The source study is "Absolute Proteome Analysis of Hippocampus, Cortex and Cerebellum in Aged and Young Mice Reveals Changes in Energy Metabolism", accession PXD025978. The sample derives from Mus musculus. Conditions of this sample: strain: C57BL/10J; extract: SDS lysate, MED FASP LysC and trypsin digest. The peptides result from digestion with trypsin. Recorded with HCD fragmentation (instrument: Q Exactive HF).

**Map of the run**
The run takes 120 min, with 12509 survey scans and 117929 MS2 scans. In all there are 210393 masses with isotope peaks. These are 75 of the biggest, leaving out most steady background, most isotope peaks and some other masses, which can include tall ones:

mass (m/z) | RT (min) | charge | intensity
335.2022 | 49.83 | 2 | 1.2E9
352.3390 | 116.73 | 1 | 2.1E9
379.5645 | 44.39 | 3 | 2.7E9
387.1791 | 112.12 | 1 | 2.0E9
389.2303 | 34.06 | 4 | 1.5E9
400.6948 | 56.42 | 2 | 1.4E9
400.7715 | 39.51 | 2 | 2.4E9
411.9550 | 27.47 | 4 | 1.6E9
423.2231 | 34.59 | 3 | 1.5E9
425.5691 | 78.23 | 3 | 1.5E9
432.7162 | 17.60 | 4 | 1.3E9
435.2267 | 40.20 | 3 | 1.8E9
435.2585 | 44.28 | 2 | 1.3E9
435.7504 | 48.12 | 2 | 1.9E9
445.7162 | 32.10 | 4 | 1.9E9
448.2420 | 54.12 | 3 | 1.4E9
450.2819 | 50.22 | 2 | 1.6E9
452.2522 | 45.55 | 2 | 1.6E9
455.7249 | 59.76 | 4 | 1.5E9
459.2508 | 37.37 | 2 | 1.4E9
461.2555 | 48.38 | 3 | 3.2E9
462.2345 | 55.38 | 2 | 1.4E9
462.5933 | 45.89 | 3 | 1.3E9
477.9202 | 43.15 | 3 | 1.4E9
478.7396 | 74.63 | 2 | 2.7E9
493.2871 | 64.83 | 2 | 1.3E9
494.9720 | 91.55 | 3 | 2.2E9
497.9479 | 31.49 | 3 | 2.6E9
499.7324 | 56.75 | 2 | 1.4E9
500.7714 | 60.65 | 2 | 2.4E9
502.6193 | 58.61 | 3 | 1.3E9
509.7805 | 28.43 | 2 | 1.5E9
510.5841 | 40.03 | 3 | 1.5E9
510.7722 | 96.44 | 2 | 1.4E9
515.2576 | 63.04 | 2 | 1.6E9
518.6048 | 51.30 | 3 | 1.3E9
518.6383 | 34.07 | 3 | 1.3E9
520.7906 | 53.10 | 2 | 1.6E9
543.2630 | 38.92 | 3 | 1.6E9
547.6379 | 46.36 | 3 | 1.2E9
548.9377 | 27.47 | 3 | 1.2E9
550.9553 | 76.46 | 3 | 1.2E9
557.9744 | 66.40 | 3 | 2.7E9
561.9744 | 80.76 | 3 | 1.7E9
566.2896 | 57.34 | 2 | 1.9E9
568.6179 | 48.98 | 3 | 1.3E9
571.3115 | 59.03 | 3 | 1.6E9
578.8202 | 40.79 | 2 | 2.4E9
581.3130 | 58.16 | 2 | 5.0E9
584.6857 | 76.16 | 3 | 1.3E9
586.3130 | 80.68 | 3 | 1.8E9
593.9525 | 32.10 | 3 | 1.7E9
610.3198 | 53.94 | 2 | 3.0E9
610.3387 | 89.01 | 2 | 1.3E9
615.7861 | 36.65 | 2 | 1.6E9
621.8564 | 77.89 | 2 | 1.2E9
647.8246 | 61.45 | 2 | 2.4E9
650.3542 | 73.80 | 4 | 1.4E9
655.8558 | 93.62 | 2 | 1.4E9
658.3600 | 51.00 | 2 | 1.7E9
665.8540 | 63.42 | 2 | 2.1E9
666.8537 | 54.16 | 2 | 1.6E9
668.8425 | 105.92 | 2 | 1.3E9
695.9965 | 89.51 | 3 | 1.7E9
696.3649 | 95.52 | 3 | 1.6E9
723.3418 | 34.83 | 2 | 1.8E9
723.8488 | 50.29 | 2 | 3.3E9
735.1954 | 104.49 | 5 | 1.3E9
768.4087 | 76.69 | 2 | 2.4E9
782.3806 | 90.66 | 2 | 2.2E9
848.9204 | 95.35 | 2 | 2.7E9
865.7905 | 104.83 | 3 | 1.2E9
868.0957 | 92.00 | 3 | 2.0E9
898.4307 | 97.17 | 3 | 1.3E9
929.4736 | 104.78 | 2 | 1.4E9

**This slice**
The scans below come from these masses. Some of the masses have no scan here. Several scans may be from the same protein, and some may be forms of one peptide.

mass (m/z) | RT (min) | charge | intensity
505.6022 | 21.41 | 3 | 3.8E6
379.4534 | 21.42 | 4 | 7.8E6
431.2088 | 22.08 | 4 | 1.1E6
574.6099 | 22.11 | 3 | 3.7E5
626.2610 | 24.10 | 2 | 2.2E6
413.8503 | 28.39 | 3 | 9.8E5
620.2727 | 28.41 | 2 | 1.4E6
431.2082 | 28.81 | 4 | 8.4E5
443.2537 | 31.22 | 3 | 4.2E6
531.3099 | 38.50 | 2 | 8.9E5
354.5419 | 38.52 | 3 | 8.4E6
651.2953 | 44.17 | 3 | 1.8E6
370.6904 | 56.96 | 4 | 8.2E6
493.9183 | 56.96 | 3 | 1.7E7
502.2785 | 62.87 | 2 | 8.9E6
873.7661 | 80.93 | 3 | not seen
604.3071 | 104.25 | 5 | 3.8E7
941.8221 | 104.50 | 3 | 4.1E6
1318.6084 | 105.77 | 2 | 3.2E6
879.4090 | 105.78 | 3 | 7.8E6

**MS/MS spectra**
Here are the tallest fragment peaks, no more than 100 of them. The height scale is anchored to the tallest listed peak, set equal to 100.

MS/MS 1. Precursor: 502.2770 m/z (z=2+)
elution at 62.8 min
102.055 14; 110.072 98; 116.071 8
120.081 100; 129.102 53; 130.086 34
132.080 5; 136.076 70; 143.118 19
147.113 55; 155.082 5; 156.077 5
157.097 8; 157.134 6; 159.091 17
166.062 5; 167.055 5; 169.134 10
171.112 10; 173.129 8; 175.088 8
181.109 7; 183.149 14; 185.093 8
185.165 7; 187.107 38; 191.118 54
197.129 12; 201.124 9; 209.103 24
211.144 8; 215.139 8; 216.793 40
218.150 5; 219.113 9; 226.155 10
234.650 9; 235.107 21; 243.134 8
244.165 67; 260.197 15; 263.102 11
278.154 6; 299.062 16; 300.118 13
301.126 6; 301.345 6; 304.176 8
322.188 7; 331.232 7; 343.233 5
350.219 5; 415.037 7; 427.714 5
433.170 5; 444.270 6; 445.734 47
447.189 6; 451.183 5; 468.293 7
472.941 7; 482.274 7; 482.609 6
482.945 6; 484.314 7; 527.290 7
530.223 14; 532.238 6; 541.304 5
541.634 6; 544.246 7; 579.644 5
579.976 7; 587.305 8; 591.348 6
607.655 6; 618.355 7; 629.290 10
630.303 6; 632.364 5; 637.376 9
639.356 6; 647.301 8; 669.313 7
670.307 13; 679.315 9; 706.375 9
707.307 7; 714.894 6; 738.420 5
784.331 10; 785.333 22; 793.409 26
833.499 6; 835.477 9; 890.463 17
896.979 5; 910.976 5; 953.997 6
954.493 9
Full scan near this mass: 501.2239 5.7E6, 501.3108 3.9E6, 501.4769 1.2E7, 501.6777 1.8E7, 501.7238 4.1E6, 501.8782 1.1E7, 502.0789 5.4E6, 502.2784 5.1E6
Likeliest peptide: LPSDFTVPK
Probability: 0.99
Alternatives: none in contention
Peak assignments: 120.081 = Imm-F | 129.102 = y1-H2O | 130.086 = y1-NH3 | 147.113 = y1 | 183.149 = a2 | 211.144 = b2 | 226.155 = y2-H2O | 244.165 = y2 | 300.118 = PSD internal | 343.233 = y3 | 445.734 = y8²⁺ | 447.189 = PSDF internal | 451.183 = SDFT internal | 591.348 = y5 | 647.301 = PSDFTV internal | 706.375 = y6 | 793.409 = y7 | 890.463 = y8

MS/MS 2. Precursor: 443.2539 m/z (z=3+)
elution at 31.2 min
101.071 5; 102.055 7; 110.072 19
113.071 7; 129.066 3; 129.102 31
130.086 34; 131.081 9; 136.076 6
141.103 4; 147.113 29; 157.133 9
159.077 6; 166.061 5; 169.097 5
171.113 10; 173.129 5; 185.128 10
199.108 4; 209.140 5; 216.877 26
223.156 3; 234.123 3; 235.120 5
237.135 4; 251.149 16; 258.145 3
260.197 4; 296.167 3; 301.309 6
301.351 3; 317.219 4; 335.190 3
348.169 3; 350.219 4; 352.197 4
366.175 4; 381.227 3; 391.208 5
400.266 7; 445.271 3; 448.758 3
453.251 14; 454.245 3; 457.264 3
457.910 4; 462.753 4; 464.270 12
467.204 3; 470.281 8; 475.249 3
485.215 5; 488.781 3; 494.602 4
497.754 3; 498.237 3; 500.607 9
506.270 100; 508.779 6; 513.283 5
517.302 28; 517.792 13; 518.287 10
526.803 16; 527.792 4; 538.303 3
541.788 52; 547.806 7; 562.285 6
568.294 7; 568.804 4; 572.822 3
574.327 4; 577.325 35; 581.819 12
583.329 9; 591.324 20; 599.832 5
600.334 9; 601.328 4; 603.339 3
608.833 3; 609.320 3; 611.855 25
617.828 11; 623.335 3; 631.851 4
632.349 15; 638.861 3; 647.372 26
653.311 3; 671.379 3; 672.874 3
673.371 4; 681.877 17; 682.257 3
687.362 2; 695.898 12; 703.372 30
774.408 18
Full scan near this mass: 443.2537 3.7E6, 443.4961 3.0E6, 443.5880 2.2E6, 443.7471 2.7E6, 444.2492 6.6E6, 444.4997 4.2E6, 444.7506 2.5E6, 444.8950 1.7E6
Likeliest peptide: GALRDRLNDAVK
Probability: 0.99
Alternatives: none in contention
Peak assignments: 101.071 = a2 | 129.066 = b2 | 129.102 = y1-H2O | 130.086 = y1-NH3 | 147.113 = y1 | 317.219 = y3 | 335.190 = b6²⁺ | 381.227 = b4-NH3 | 448.758 = b8²⁺ | 497.754 = b9-NH3²⁺ | 506.270 = b9²⁺ | 513.283 = b5 | 541.788 = b10²⁺ | 591.324 = b11²⁺

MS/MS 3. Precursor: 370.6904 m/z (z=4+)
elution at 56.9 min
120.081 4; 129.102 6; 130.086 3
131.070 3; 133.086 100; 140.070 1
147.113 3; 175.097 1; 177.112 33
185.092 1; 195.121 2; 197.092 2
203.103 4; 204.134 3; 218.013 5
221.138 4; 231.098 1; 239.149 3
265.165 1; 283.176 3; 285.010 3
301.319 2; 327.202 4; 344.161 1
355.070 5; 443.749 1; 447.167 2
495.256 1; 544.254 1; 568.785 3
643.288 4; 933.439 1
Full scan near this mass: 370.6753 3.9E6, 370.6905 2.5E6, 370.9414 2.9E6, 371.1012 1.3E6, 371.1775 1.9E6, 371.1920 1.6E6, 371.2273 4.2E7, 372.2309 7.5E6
Likeliest peptide: ITEFCHRFLEGK
Probability: 0.90
Alternatives: none in contention
Peak assignments: 120.081 = Imm-F | 129.102 = y1-H2O | 130.086 = y1-NH3 | 147.113 = y1 | 204.134 = y2 | 443.749 = y7²⁺ | 495.256 = y8²⁺ | 568.785 = y9²⁺

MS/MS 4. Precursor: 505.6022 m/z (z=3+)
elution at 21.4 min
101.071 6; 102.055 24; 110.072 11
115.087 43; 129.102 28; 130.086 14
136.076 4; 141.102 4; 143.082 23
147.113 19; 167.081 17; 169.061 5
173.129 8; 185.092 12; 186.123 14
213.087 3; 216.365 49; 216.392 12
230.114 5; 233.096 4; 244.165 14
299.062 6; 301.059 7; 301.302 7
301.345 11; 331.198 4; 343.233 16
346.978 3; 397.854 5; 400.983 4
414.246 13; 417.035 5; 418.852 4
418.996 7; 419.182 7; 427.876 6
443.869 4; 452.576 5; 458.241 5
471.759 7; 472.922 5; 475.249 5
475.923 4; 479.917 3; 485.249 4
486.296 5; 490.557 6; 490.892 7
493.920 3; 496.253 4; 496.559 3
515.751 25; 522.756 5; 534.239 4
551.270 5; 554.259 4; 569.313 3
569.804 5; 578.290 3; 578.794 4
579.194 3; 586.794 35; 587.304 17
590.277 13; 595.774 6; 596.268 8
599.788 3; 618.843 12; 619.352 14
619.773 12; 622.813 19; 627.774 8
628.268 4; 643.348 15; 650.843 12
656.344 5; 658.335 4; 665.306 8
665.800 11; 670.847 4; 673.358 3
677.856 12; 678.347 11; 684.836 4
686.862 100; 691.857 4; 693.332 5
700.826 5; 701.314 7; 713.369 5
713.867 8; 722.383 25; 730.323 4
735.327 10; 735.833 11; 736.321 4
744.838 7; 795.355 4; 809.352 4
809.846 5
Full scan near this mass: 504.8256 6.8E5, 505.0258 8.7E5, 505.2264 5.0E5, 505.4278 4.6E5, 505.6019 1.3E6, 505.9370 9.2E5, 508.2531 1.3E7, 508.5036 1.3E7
Likeliest peptide: AASLTEDRGRDPVK
Probability: 0.99
Alternatives: none in contention
Peak assignments: 102.055 = Imm-E | 115.087 = a2 | 129.102 = y1-H2O | 130.086 = y1-NH3 | 143.082 = b2 | 147.113 = y1 | 230.114 = b3 | 343.233 = y3 | 414.246 = y7²⁺ | 458.241 = y12³⁺ | 471.759 = y8²⁺ | 578.290 = y10-NH3²⁺ | 578.794 = y10-NH3²⁺ M+1 | 643.348 = y11²⁺ | 677.856 = y12-H2O²⁺ | 678.347 = y12-NH3²⁺ | 686.862 = y12²⁺ | 713.369 = y13-H2O²⁺ | 713.867 = y13-NH3²⁺ | 722.383 = y13²⁺

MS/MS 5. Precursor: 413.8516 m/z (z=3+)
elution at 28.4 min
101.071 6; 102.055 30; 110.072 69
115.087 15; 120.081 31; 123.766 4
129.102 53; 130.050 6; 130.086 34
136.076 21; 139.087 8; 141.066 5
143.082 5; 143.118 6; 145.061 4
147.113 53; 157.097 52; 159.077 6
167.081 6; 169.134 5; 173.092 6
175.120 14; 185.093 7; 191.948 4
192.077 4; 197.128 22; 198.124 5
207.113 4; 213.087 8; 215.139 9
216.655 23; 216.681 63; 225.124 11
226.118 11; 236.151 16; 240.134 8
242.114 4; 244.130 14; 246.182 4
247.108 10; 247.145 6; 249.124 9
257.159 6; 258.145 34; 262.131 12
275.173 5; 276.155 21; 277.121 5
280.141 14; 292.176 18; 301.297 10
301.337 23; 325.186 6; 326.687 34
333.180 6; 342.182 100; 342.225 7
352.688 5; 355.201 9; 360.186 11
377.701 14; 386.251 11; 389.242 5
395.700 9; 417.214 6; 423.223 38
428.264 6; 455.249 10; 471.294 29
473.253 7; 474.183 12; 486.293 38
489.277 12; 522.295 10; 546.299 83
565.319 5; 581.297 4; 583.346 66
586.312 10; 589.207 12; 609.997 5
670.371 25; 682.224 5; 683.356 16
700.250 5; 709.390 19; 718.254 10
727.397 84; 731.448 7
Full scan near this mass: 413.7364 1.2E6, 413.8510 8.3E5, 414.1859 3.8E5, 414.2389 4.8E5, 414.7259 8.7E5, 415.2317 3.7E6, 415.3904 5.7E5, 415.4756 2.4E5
Likeliest peptide: DKDDDEVFEK
Probability: 0.99
Alternatives: none in contention
Peak assignments: 102.055 = Imm-E | 120.081 = Imm-F | 129.102 = y1-H2O | 130.086 = y1-NH3 | 147.113 = y1 | 226.118 = b2-H2O | 244.130 = b2 | 258.145 = y2-H2O | 276.155 = y2 | 423.223 = y3 | 474.183 = b4 | 522.295 = y4 | 589.207 = b5 | 700.250 = b6-H2O | 718.254 = b6
Probable co-eluting peptide: VGSPPLEK/2 at m/z 413.74, with 157.097 = b2 | 389.242 = y3 | 486.293 = y4 | 583.346 = y5 | 727.397 = y7

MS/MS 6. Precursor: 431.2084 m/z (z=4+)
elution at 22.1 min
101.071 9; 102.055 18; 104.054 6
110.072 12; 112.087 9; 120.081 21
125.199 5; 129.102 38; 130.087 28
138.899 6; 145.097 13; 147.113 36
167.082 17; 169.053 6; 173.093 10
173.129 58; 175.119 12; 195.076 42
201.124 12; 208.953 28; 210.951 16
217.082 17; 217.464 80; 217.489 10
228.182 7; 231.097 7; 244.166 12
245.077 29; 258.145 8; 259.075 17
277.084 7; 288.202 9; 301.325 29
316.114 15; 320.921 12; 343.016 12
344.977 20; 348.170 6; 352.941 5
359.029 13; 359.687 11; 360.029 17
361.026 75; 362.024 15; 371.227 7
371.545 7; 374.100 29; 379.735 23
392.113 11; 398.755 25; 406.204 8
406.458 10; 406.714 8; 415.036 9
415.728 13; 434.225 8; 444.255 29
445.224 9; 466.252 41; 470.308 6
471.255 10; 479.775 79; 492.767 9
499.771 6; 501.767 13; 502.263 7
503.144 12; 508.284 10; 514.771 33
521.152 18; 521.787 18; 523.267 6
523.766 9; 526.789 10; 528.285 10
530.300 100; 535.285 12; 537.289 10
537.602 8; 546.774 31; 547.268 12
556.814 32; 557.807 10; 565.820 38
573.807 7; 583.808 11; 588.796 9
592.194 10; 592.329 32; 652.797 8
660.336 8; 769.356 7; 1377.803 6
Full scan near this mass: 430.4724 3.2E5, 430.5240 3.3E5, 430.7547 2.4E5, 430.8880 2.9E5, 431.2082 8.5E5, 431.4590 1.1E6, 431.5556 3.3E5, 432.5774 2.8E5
Likeliest peptide: EM[+15.9949]DEAATAEERGRLK
Probability: 0.99
Alternatives: none in contention
Peak assignments: 102.055 = a1 | 104.054 = Imm-M | 112.087 = Imm-R-NH3 | 129.102 = y1-H2O | 130.087 = y1-NH3 | 147.113 = y1 | 259.075 = b2-H2O | 277.084 = b2 | 316.114 = DEA internal | 371.227 = y6-NH3²⁺ | 374.100 = b3-H2O | 379.735 = y6²⁺ | 392.113 = b3 | 444.255 = y7²⁺ | 471.255 = y8-NH3²⁺ | 479.775 = y8²⁺ | 503.144 = b4-H2O | 521.152 = b4 | 521.787 = y9-NH3²⁺ | 530.300 = y9²⁺ | 556.814 = y10-H2O²⁺ | 565.820 = y10²⁺ | 592.194 = b5 | 592.329 = y11-H2O²⁺

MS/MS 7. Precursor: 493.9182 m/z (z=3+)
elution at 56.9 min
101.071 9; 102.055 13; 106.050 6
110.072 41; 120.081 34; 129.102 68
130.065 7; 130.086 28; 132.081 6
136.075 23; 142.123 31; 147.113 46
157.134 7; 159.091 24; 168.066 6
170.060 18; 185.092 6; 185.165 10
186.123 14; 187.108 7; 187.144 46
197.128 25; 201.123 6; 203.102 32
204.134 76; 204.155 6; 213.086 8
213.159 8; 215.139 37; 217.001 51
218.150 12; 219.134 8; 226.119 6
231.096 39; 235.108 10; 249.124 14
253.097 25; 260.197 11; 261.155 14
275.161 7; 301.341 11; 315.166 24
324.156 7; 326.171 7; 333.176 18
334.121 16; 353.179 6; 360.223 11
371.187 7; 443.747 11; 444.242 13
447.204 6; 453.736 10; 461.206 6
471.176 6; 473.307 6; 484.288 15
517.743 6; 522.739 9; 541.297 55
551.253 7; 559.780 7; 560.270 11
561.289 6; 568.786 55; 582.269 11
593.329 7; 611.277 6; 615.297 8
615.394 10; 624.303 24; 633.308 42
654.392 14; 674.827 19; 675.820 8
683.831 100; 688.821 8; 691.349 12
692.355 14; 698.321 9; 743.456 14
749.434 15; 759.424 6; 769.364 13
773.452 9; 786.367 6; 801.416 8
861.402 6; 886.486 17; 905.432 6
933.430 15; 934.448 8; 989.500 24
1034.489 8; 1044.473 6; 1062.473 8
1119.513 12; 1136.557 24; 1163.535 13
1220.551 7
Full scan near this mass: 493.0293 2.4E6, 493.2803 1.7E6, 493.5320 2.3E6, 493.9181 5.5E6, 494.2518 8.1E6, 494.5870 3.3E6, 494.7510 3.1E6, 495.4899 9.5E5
The same neutral mass as scan 3, in a different charge state and at about the same time. The peaks in common include that scan's y1, y2, y7²⁺ and y9²⁺.
Likeliest peptide: ITEFCHRFLEGK
Probability: 0.99
Alternatives: none in contention
Peak assignments: 102.055 = Imm-E | 110.072 = Imm-H | 120.081 = Imm-F | 129.102 = y1-H2O | 130.086 = y1-NH3 | 147.113 = y1 | 186.123 = y2-H2O | 187.108 = y2-NH3 | 187.144 = a2 | 197.128 = b2-H2O | 203.102 = TE-CO internal | 204.134 = y2 | 213.086 = TE-H2O internal | 215.139 = b2 | 231.096 = TE internal | 315.166 = y3-H2O | 326.171 = b3-H2O | 333.176 = y3 | 443.747 = y7²⁺ | 517.743 = b8²⁺ | 559.780 = y9-H2O²⁺ | 560.270 = y9-NH3²⁺ | 568.786 = y9²⁺ | 593.329 = y5 | 624.303 = y10-H2O²⁺ | 633.308 = y10²⁺ | 674.827 = y11-H2O²⁺ | 683.831 = y11²⁺ | 749.434 = y6 | 886.486 = y7 | 989.500 = y8 | 1034.489 = b8 | 1136.557 = y9
Probable co-eluting peptide: WM[+15.9949]IPPEAK/2 at m/z 494.25, with 218.150 = y2 | 334.121 = b2 | 444.242 = y4 | 447.204 = b3 | 541.297 = y5 | 801.416 = y7

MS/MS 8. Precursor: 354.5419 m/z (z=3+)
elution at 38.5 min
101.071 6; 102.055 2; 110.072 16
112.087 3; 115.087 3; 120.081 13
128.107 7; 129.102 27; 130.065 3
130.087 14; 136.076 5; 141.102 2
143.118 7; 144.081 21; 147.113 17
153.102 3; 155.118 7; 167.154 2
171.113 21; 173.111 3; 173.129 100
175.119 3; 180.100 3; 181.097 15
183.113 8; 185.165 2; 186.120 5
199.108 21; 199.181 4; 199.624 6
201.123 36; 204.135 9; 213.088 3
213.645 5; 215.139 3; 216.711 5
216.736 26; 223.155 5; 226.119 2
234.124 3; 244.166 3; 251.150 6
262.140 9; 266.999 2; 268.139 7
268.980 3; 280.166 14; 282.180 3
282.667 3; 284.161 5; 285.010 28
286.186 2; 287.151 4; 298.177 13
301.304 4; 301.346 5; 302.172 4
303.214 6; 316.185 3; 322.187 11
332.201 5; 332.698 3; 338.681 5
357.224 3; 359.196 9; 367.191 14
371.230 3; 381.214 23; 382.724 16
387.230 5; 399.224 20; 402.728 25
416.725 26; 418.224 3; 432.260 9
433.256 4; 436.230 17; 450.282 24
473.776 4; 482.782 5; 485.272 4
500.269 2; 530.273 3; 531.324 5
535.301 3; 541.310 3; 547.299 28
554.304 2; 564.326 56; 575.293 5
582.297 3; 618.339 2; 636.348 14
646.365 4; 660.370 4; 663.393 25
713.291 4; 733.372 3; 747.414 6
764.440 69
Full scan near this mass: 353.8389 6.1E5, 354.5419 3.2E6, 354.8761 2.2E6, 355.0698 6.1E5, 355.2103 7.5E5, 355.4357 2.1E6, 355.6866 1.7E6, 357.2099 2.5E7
Likeliest peptide: PTVTVNFRK
Probability: 0.99
Alternatives: none in contention
Peak assignments: 112.087 = Imm-R-NH3 | 120.081 = Imm-F | 129.102 = y1-H2O | 130.087 = y1-NH3 | 147.113 = y1 | 171.113 = a2 | 173.129 = TV-CO internal | 181.097 = b2-H2O | 183.113 = TV-H2O internal | 199.108 = b2 | 201.123 = TV internal | 280.166 = b3-H2O | 282.667 = y4²⁺ | 284.161 = TVT-H2O internal | 286.186 = y2-NH3 | 298.177 = b3 | 302.172 = TVT internal | 303.214 = y2 | 332.201 = y5²⁺ | 371.230 = a4 | 381.214 = b4-H2O | 382.724 = y6²⁺ | 399.224 = b4 | 432.260 = y7²⁺ | 433.256 = y3-NH3 | 450.282 = y3 | 473.776 = y8-H2O²⁺ | 482.782 = y8²⁺ | 547.299 = y4-NH3 | 564.326 = y4 | 646.365 = y5-NH3 | 663.393 = y5 | 747.414 = y6-NH3 | 764.440 = y6

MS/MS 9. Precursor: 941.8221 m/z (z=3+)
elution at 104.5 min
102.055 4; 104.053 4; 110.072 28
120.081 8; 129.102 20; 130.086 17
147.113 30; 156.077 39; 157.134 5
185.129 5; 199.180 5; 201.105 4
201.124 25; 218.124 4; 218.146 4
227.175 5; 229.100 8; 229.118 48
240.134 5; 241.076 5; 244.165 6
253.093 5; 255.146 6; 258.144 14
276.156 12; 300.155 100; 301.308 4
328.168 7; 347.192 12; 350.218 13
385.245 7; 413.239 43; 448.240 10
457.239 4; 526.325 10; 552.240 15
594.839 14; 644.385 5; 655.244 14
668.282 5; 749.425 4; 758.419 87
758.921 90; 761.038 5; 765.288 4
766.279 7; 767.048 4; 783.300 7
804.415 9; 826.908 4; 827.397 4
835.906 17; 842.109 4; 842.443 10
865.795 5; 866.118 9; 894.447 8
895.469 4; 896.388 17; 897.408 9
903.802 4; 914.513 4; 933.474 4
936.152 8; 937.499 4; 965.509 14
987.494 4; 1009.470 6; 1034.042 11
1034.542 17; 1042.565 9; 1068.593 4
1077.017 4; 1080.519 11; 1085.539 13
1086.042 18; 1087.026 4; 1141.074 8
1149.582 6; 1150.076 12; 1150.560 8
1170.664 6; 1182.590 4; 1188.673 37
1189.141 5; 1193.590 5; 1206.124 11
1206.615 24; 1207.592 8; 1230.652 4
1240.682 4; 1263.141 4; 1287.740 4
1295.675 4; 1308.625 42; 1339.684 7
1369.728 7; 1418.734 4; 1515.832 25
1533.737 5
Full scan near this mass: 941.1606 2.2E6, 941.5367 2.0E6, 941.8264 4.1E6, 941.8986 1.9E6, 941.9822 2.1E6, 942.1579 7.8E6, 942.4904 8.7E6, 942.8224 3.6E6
Likeliest peptide: DLAILQCHGELDPMVPVRFGALTAEK
Probability: 0.99
Alternatives: none in contention
Peak assignments: 102.055 = Imm-E | 104.053 = Imm-M | 110.072 = Imm-H | 120.081 = Imm-F | 129.102 = y1-H2O | 130.086 = y1-NH3 | 147.113 = y1 | 157.134 = LA-CO internal | 185.129 = LA internal | 199.180 = IL-CO internal | 201.105 = PM-CO internal | 201.124 = a2 | 227.175 = IL internal | 229.100 = PM internal | 229.118 = b2 | 241.076 = CH internal | 258.144 = y2-H2O | 276.156 = y2 | 300.155 = b3 | 328.168 = PMV internal | 347.192 = y3 | 385.245 = a4 | 413.239 = b4 | 448.240 = y4 | 526.325 = b5 | 594.839 = y11²⁺ | 749.425 = y14-H2O²⁺ | 758.419 = y14²⁺ | 758.921 = y14²⁺ M+1 | 842.109 = y23³⁺ | 842.443 = y23³⁺ M+1 | 894.447 = b8 | 936.152 = precursor-NH3³⁺ | 965.509 = y18²⁺ | 1034.042 = y19²⁺ | 1034.542 = y19²⁺ M+1 | 1077.017 = y20-NH3²⁺ | 1080.519 = b10 | 1085.539 = y20²⁺ | 1086.042 = y20²⁺ M+1 | 1149.582 = y21²⁺ | 1150.076 = y21²⁺ M+1 | 1170.664 = y11-H2O | 1188.673 = y11 | 1193.590 = b11 | 1206.124 = y22²⁺ | 1206.615 = y22²⁺ M+1 | 1287.740 = y12 | 1308.625 = b12 | 1515.832 = y14

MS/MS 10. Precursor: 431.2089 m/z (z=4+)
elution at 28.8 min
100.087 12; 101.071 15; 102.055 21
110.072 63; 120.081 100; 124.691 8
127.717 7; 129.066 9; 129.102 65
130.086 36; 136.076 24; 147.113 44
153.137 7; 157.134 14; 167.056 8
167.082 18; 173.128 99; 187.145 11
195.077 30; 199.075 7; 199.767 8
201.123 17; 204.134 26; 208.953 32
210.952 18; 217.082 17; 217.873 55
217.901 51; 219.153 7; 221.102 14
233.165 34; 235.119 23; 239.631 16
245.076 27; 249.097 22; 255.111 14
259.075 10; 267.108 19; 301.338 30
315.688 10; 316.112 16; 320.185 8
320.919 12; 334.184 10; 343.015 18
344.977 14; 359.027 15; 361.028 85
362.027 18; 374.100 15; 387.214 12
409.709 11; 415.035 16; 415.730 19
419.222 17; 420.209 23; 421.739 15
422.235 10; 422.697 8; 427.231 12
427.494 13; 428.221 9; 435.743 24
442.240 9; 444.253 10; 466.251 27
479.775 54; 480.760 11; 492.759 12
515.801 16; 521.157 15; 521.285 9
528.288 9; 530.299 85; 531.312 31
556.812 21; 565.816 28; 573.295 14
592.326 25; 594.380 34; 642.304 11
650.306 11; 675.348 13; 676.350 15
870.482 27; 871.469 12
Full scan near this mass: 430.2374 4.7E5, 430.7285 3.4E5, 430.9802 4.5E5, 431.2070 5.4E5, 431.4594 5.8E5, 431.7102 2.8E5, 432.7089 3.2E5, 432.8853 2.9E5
The same precursor as scan 6, but 7 min later. Shared peaks include that scan's b4, y1, y7²⁺, y8²⁺, y9²⁺ and y10²⁺.
Likeliest peptide: EM[+15.9949]DEAATAEERGRLK
Probability: 0.90
Alternatives: none in contention
Peak assignments: 102.055 = a1 | 129.102 = y1-H2O | 130.086 = y1-NH3 | 147.113 = y1 | 259.075 = b2-H2O | 316.112 = DEA internal | 320.185 = y8³⁺ | 374.100 = b3-H2O | 435.743 = y7-NH3²⁺ | 444.253 = y7²⁺ | 479.775 = y8²⁺ | 521.157 = b4 | 530.299 = y9²⁺ | 556.812 = y10-H2O²⁺ | 565.816 = y10²⁺ | 592.326 = y11-H2O²⁺ | 870.482 = y7-NH3

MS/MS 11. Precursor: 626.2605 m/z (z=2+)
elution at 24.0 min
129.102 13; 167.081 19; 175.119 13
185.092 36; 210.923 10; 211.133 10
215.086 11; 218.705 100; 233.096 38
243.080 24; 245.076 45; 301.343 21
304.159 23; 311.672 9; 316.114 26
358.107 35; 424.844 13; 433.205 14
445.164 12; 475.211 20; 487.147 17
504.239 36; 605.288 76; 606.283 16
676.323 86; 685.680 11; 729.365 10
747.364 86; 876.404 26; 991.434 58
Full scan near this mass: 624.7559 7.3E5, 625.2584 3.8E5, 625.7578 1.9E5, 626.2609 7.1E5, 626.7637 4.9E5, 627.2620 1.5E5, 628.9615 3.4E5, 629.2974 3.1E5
Likeliest peptide: EMDEAATAEER
Probability: 0.99
Alternatives: none in contention
Peak assignments: 175.119 = y1 | 233.096 = a2 | 243.080 = b2-H2O | 245.076 = DE internal | 304.159 = y2 | 316.114 = DEA internal | 358.107 = b3-H2O | 433.205 = y3 | 487.147 = b4-H2O | 504.239 = y4 | 605.288 = y5 | 676.323 = y6 | 747.364 = y7 | 876.404 = y8 | 991.434 = y9

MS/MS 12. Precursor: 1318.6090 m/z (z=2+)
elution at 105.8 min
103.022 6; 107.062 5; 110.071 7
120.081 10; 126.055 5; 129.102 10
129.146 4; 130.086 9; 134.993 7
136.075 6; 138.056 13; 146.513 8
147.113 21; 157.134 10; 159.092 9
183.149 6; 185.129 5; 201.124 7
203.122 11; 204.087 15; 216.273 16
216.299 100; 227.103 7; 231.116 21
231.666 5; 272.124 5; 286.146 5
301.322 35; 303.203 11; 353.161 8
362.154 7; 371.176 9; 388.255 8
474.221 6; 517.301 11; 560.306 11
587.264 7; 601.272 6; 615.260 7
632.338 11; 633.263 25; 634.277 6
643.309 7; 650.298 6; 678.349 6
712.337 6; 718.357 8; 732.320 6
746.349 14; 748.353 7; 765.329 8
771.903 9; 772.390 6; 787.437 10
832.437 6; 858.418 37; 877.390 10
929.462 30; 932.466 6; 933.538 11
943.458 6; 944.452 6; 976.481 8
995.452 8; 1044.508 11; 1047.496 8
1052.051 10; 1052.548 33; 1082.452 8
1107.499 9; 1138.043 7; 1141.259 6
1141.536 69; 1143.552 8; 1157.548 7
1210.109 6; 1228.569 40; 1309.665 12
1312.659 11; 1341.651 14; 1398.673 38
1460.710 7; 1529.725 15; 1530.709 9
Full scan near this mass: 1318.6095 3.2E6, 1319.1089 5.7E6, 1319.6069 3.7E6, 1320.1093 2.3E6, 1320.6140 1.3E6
Likeliest peptide: MVMPSWFDLMGLSPDAPEDEAGIK
Probability: 0.99
Alternatives: none in contention
Peak assignments: 120.081 = Imm-F | 129.102 = y1-H2O | 130.086 = y1-NH3 | 147.113 = y1 | 159.092 = Imm-W | 203.122 = a2 | 231.116 = b2 | 362.154 = b3 | 388.255 = y4 | 517.301 = y5 | 633.263 = PSWFD internal | 732.320 = b6 | 746.349 = PSWFDL internal | 858.418 = y8 | 929.462 = y9 | 1107.499 = b9 | 1138.043 = y21²⁺ | 1141.536 = y11 | 1228.569 = y12 | 1341.651 = y13 | 1398.673 = y14 | 1529.725 = y15

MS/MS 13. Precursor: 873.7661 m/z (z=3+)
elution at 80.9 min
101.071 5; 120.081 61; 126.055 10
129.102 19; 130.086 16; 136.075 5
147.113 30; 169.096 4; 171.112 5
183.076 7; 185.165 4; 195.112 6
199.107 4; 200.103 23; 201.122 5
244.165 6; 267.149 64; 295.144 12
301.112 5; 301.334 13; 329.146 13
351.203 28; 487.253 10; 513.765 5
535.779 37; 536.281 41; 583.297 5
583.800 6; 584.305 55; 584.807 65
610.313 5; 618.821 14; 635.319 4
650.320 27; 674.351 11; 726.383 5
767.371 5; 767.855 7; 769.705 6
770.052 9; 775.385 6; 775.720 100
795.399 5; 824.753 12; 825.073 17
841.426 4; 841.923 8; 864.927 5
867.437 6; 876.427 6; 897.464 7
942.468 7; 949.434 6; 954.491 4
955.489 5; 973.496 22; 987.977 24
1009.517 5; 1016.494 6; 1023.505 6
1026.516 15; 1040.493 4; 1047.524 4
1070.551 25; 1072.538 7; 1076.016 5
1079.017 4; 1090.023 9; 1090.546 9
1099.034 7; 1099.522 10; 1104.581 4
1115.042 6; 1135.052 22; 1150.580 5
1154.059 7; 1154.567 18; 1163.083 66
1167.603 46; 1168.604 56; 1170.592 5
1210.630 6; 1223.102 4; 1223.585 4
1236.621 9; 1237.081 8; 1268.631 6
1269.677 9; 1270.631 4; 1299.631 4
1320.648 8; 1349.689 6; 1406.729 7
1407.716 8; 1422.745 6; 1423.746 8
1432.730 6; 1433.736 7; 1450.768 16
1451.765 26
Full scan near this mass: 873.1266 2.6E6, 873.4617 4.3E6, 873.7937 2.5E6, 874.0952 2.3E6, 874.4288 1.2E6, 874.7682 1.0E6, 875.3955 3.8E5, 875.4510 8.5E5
Likeliest peptide: FFPASADRTVIDYNGERTLDGFK
Probability: 0.90
Alternatives: none in contention
Peak assignments: 120.081 = Imm-F | 129.102 = y1-H2O | 130.086 = y1-NH3 | 136.075 = Imm-Y | 147.113 = y1 | 267.149 = a2 | 295.144 = b2 | 301.112 = NGE internal | 351.203 = y3 | 650.320 = y11²⁺ | 775.720 = y21³⁺ | 942.468 = y16²⁺ | 1026.516 = y18-H2O²⁺ | 1079.017 = y19²⁺ | 1135.052 = b20²⁺ | 1154.059 = y21-H2O²⁺ | 1154.567 = b21-H2O²⁺ | 1163.083 = y21²⁺ | 1236.621 = y22²⁺ | 1237.081 = b22²⁺ | 1299.631 = y11 | 1320.648 = b12

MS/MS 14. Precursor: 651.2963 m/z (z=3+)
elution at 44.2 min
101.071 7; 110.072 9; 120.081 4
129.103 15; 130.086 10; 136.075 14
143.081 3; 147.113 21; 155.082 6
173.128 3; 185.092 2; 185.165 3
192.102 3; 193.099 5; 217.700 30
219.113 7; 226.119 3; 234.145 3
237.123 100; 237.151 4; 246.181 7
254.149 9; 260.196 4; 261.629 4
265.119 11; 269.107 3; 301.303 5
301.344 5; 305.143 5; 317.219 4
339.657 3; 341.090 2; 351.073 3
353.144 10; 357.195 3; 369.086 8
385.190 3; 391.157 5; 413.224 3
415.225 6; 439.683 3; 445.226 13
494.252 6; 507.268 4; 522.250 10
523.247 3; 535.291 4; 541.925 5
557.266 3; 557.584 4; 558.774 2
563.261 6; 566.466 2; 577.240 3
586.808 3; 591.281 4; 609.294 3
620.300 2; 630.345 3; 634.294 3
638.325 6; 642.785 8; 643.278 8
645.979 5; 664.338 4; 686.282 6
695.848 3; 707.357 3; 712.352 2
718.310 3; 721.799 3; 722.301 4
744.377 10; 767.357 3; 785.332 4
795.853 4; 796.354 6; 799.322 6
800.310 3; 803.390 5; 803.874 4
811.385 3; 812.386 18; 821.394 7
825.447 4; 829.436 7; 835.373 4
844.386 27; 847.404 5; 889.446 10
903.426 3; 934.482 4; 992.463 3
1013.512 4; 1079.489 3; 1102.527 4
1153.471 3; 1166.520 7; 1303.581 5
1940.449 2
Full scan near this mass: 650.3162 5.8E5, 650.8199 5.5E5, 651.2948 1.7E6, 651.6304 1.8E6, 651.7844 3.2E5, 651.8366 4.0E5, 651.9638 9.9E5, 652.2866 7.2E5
Likeliest peptide: TYPGVMHSSCPQEM[+15.9949]AAVK
Probability: 0.99
Alternatives: none in contention
Peak assignments: 101.071 = Imm-Q | 110.072 = Imm-H | 129.103 = y1-H2O | 130.086 = y1-NH3 | 136.075 = Imm-Y | 143.081 = AA internal | 147.113 = y1 | 155.082 = PG internal | 226.119 = PQ internal | 237.123 = a2 | 246.181 = y2 | 254.149 = PGV internal | 265.119 = b2 | 269.107 = MH internal | 317.219 = y3 | 385.190 = PGVM internal | 445.226 = y8²⁺ | 522.250 = PGVMH internal | 535.291 = y5 | 563.261 = y16³⁺ | 664.338 = y6 | 795.853 = y15²⁺ | 796.354 = y15²⁺ M+1 | 812.386 = y16-CH4SO²⁺ | 825.447 = y8-CH4SO | 835.373 = y16-H2O²⁺ | 844.386 = y16²⁺ | 889.446 = y8 | 992.463 = y9 | 1079.489 = y10 | 1102.527 = y11-CH4SO | 1166.520 = y11 | 1303.581 = y12

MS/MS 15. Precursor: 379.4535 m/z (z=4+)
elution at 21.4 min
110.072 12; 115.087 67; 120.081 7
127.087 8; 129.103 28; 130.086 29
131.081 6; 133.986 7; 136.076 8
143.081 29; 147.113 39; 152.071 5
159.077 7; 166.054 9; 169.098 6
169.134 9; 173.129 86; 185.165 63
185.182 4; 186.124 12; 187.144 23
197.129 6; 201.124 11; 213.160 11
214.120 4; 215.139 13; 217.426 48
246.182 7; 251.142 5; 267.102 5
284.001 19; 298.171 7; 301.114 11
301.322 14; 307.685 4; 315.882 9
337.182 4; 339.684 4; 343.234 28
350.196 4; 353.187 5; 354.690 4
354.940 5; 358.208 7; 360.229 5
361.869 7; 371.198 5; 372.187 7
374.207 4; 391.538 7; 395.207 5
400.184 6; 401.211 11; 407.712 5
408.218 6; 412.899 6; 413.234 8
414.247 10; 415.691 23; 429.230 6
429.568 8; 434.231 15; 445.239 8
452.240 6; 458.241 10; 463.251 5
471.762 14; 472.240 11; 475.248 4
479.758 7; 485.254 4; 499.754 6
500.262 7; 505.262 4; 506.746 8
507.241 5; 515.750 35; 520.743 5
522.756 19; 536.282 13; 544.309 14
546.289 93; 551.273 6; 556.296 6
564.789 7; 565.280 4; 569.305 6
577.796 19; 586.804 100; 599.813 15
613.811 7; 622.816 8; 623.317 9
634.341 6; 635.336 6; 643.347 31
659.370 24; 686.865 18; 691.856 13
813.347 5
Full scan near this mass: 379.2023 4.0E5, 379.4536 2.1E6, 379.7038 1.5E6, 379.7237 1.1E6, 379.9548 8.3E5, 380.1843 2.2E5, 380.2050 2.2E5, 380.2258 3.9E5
The same neutral mass as scan 4, at another charge and at about the same time. The peaks in common include that scan's b2, y1, y3, y7²⁺, y8²⁺, y11²⁺, y12²⁺ and y12³⁺.
Likeliest peptide: AASLTEDRGRDPVK
Probability: 0.99
Alternatives: none in contention
Peak assignments: 115.087 = a2 | 129.103 = y1-H2O | 130.086 = y1-NH3 | 143.081 = b2 | 147.113 = y1 | 246.182 = y2 | 307.685 = y5²⁺ | 343.234 = y3 | 353.187 = b10³⁺ | 391.538 = y10³⁺ | 414.247 = y7²⁺ | 429.230 = y11³⁺ | 429.568 = y11³⁺ M+1 | 458.241 = y12³⁺ | 463.251 = y8-NH3²⁺ | 471.762 = y8²⁺ | 536.282 = y9²⁺ | 577.796 = y10-H2O²⁺ | 586.804 = y10²⁺ | 634.341 = y11-H2O²⁺ | 643.347 = y11²⁺ | 686.865 = y12²⁺

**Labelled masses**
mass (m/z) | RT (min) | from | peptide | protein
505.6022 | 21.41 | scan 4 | AASLTEDRGRDPVK | Eif4g1
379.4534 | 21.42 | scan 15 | AASLTEDRGRDPVK | Eif4g1
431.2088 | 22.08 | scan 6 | EM[+15.9949]DEAATAEERGRLK | Eif4g1
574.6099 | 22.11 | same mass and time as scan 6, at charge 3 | EM[+15.9949]DEAATAEERGRLK | Eif4g1
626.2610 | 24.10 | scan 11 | EMDEAATAEER | Eif4g1
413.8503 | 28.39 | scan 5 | DKDDDEVFEK | Eif4g1
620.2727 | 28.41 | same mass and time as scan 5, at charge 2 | DKDDDEVFEK | Eif4g1
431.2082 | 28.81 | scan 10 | EM[+15.9949]DEAATAEERGRLK | Eif4g1
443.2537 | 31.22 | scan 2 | GALRDRLNDAVK | Lama4
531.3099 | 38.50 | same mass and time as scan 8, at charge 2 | PTVTVNFRK | Eif4g1
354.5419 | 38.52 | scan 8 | PTVTVNFRK | Eif4g1
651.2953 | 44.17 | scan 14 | TYPGVMHSSCPQEM[+15.9949]AAVK | Lypla2
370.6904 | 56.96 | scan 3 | ITEFCHRFLEGK | P4hb
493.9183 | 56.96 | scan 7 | ITEFCHRFLEGK | P4hb
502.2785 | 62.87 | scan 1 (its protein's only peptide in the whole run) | LPSDFTVPK | Nalcn (rests on one peptide)
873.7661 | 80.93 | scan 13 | FFPASADRTVIDYNGERTLDGFK | P4hb
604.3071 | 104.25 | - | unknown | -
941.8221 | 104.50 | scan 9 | DLAILQCHGELDPMVPVRFGALTAEK | Lypla2
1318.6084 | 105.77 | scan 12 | MVMPSWFDLMGLSPDAPEDEAGIK | Lypla2
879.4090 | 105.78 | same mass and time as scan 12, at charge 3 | MVMPSWFDLMGLSPDAPEDEAGIK | Lypla2

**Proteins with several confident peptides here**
- Scans 3, 7 and 13: 2 peptides of Protein disulfide-isomerase (P4hb, P09103). These scans cover residues 341-352 and 447-469 of its 509 residues.
- Scans 4, 5, 6, 8, 10, 11 and 15: 5 peptides of Eukaryotic translation initiation factor 4 gamma 1 (Eif4g1, Q6NZJ6). These scans cover residues 837-845, 858-867, 871-885 and 1209-1222 of its 1600 residues.
- Scans 9, 12 and 14: 3 peptides of Acyl-protein thioesterase 2 (Lypla2, Q9WTL7). These scans cover residues 70-93, 165-190 and 204-221 of its 231 residues.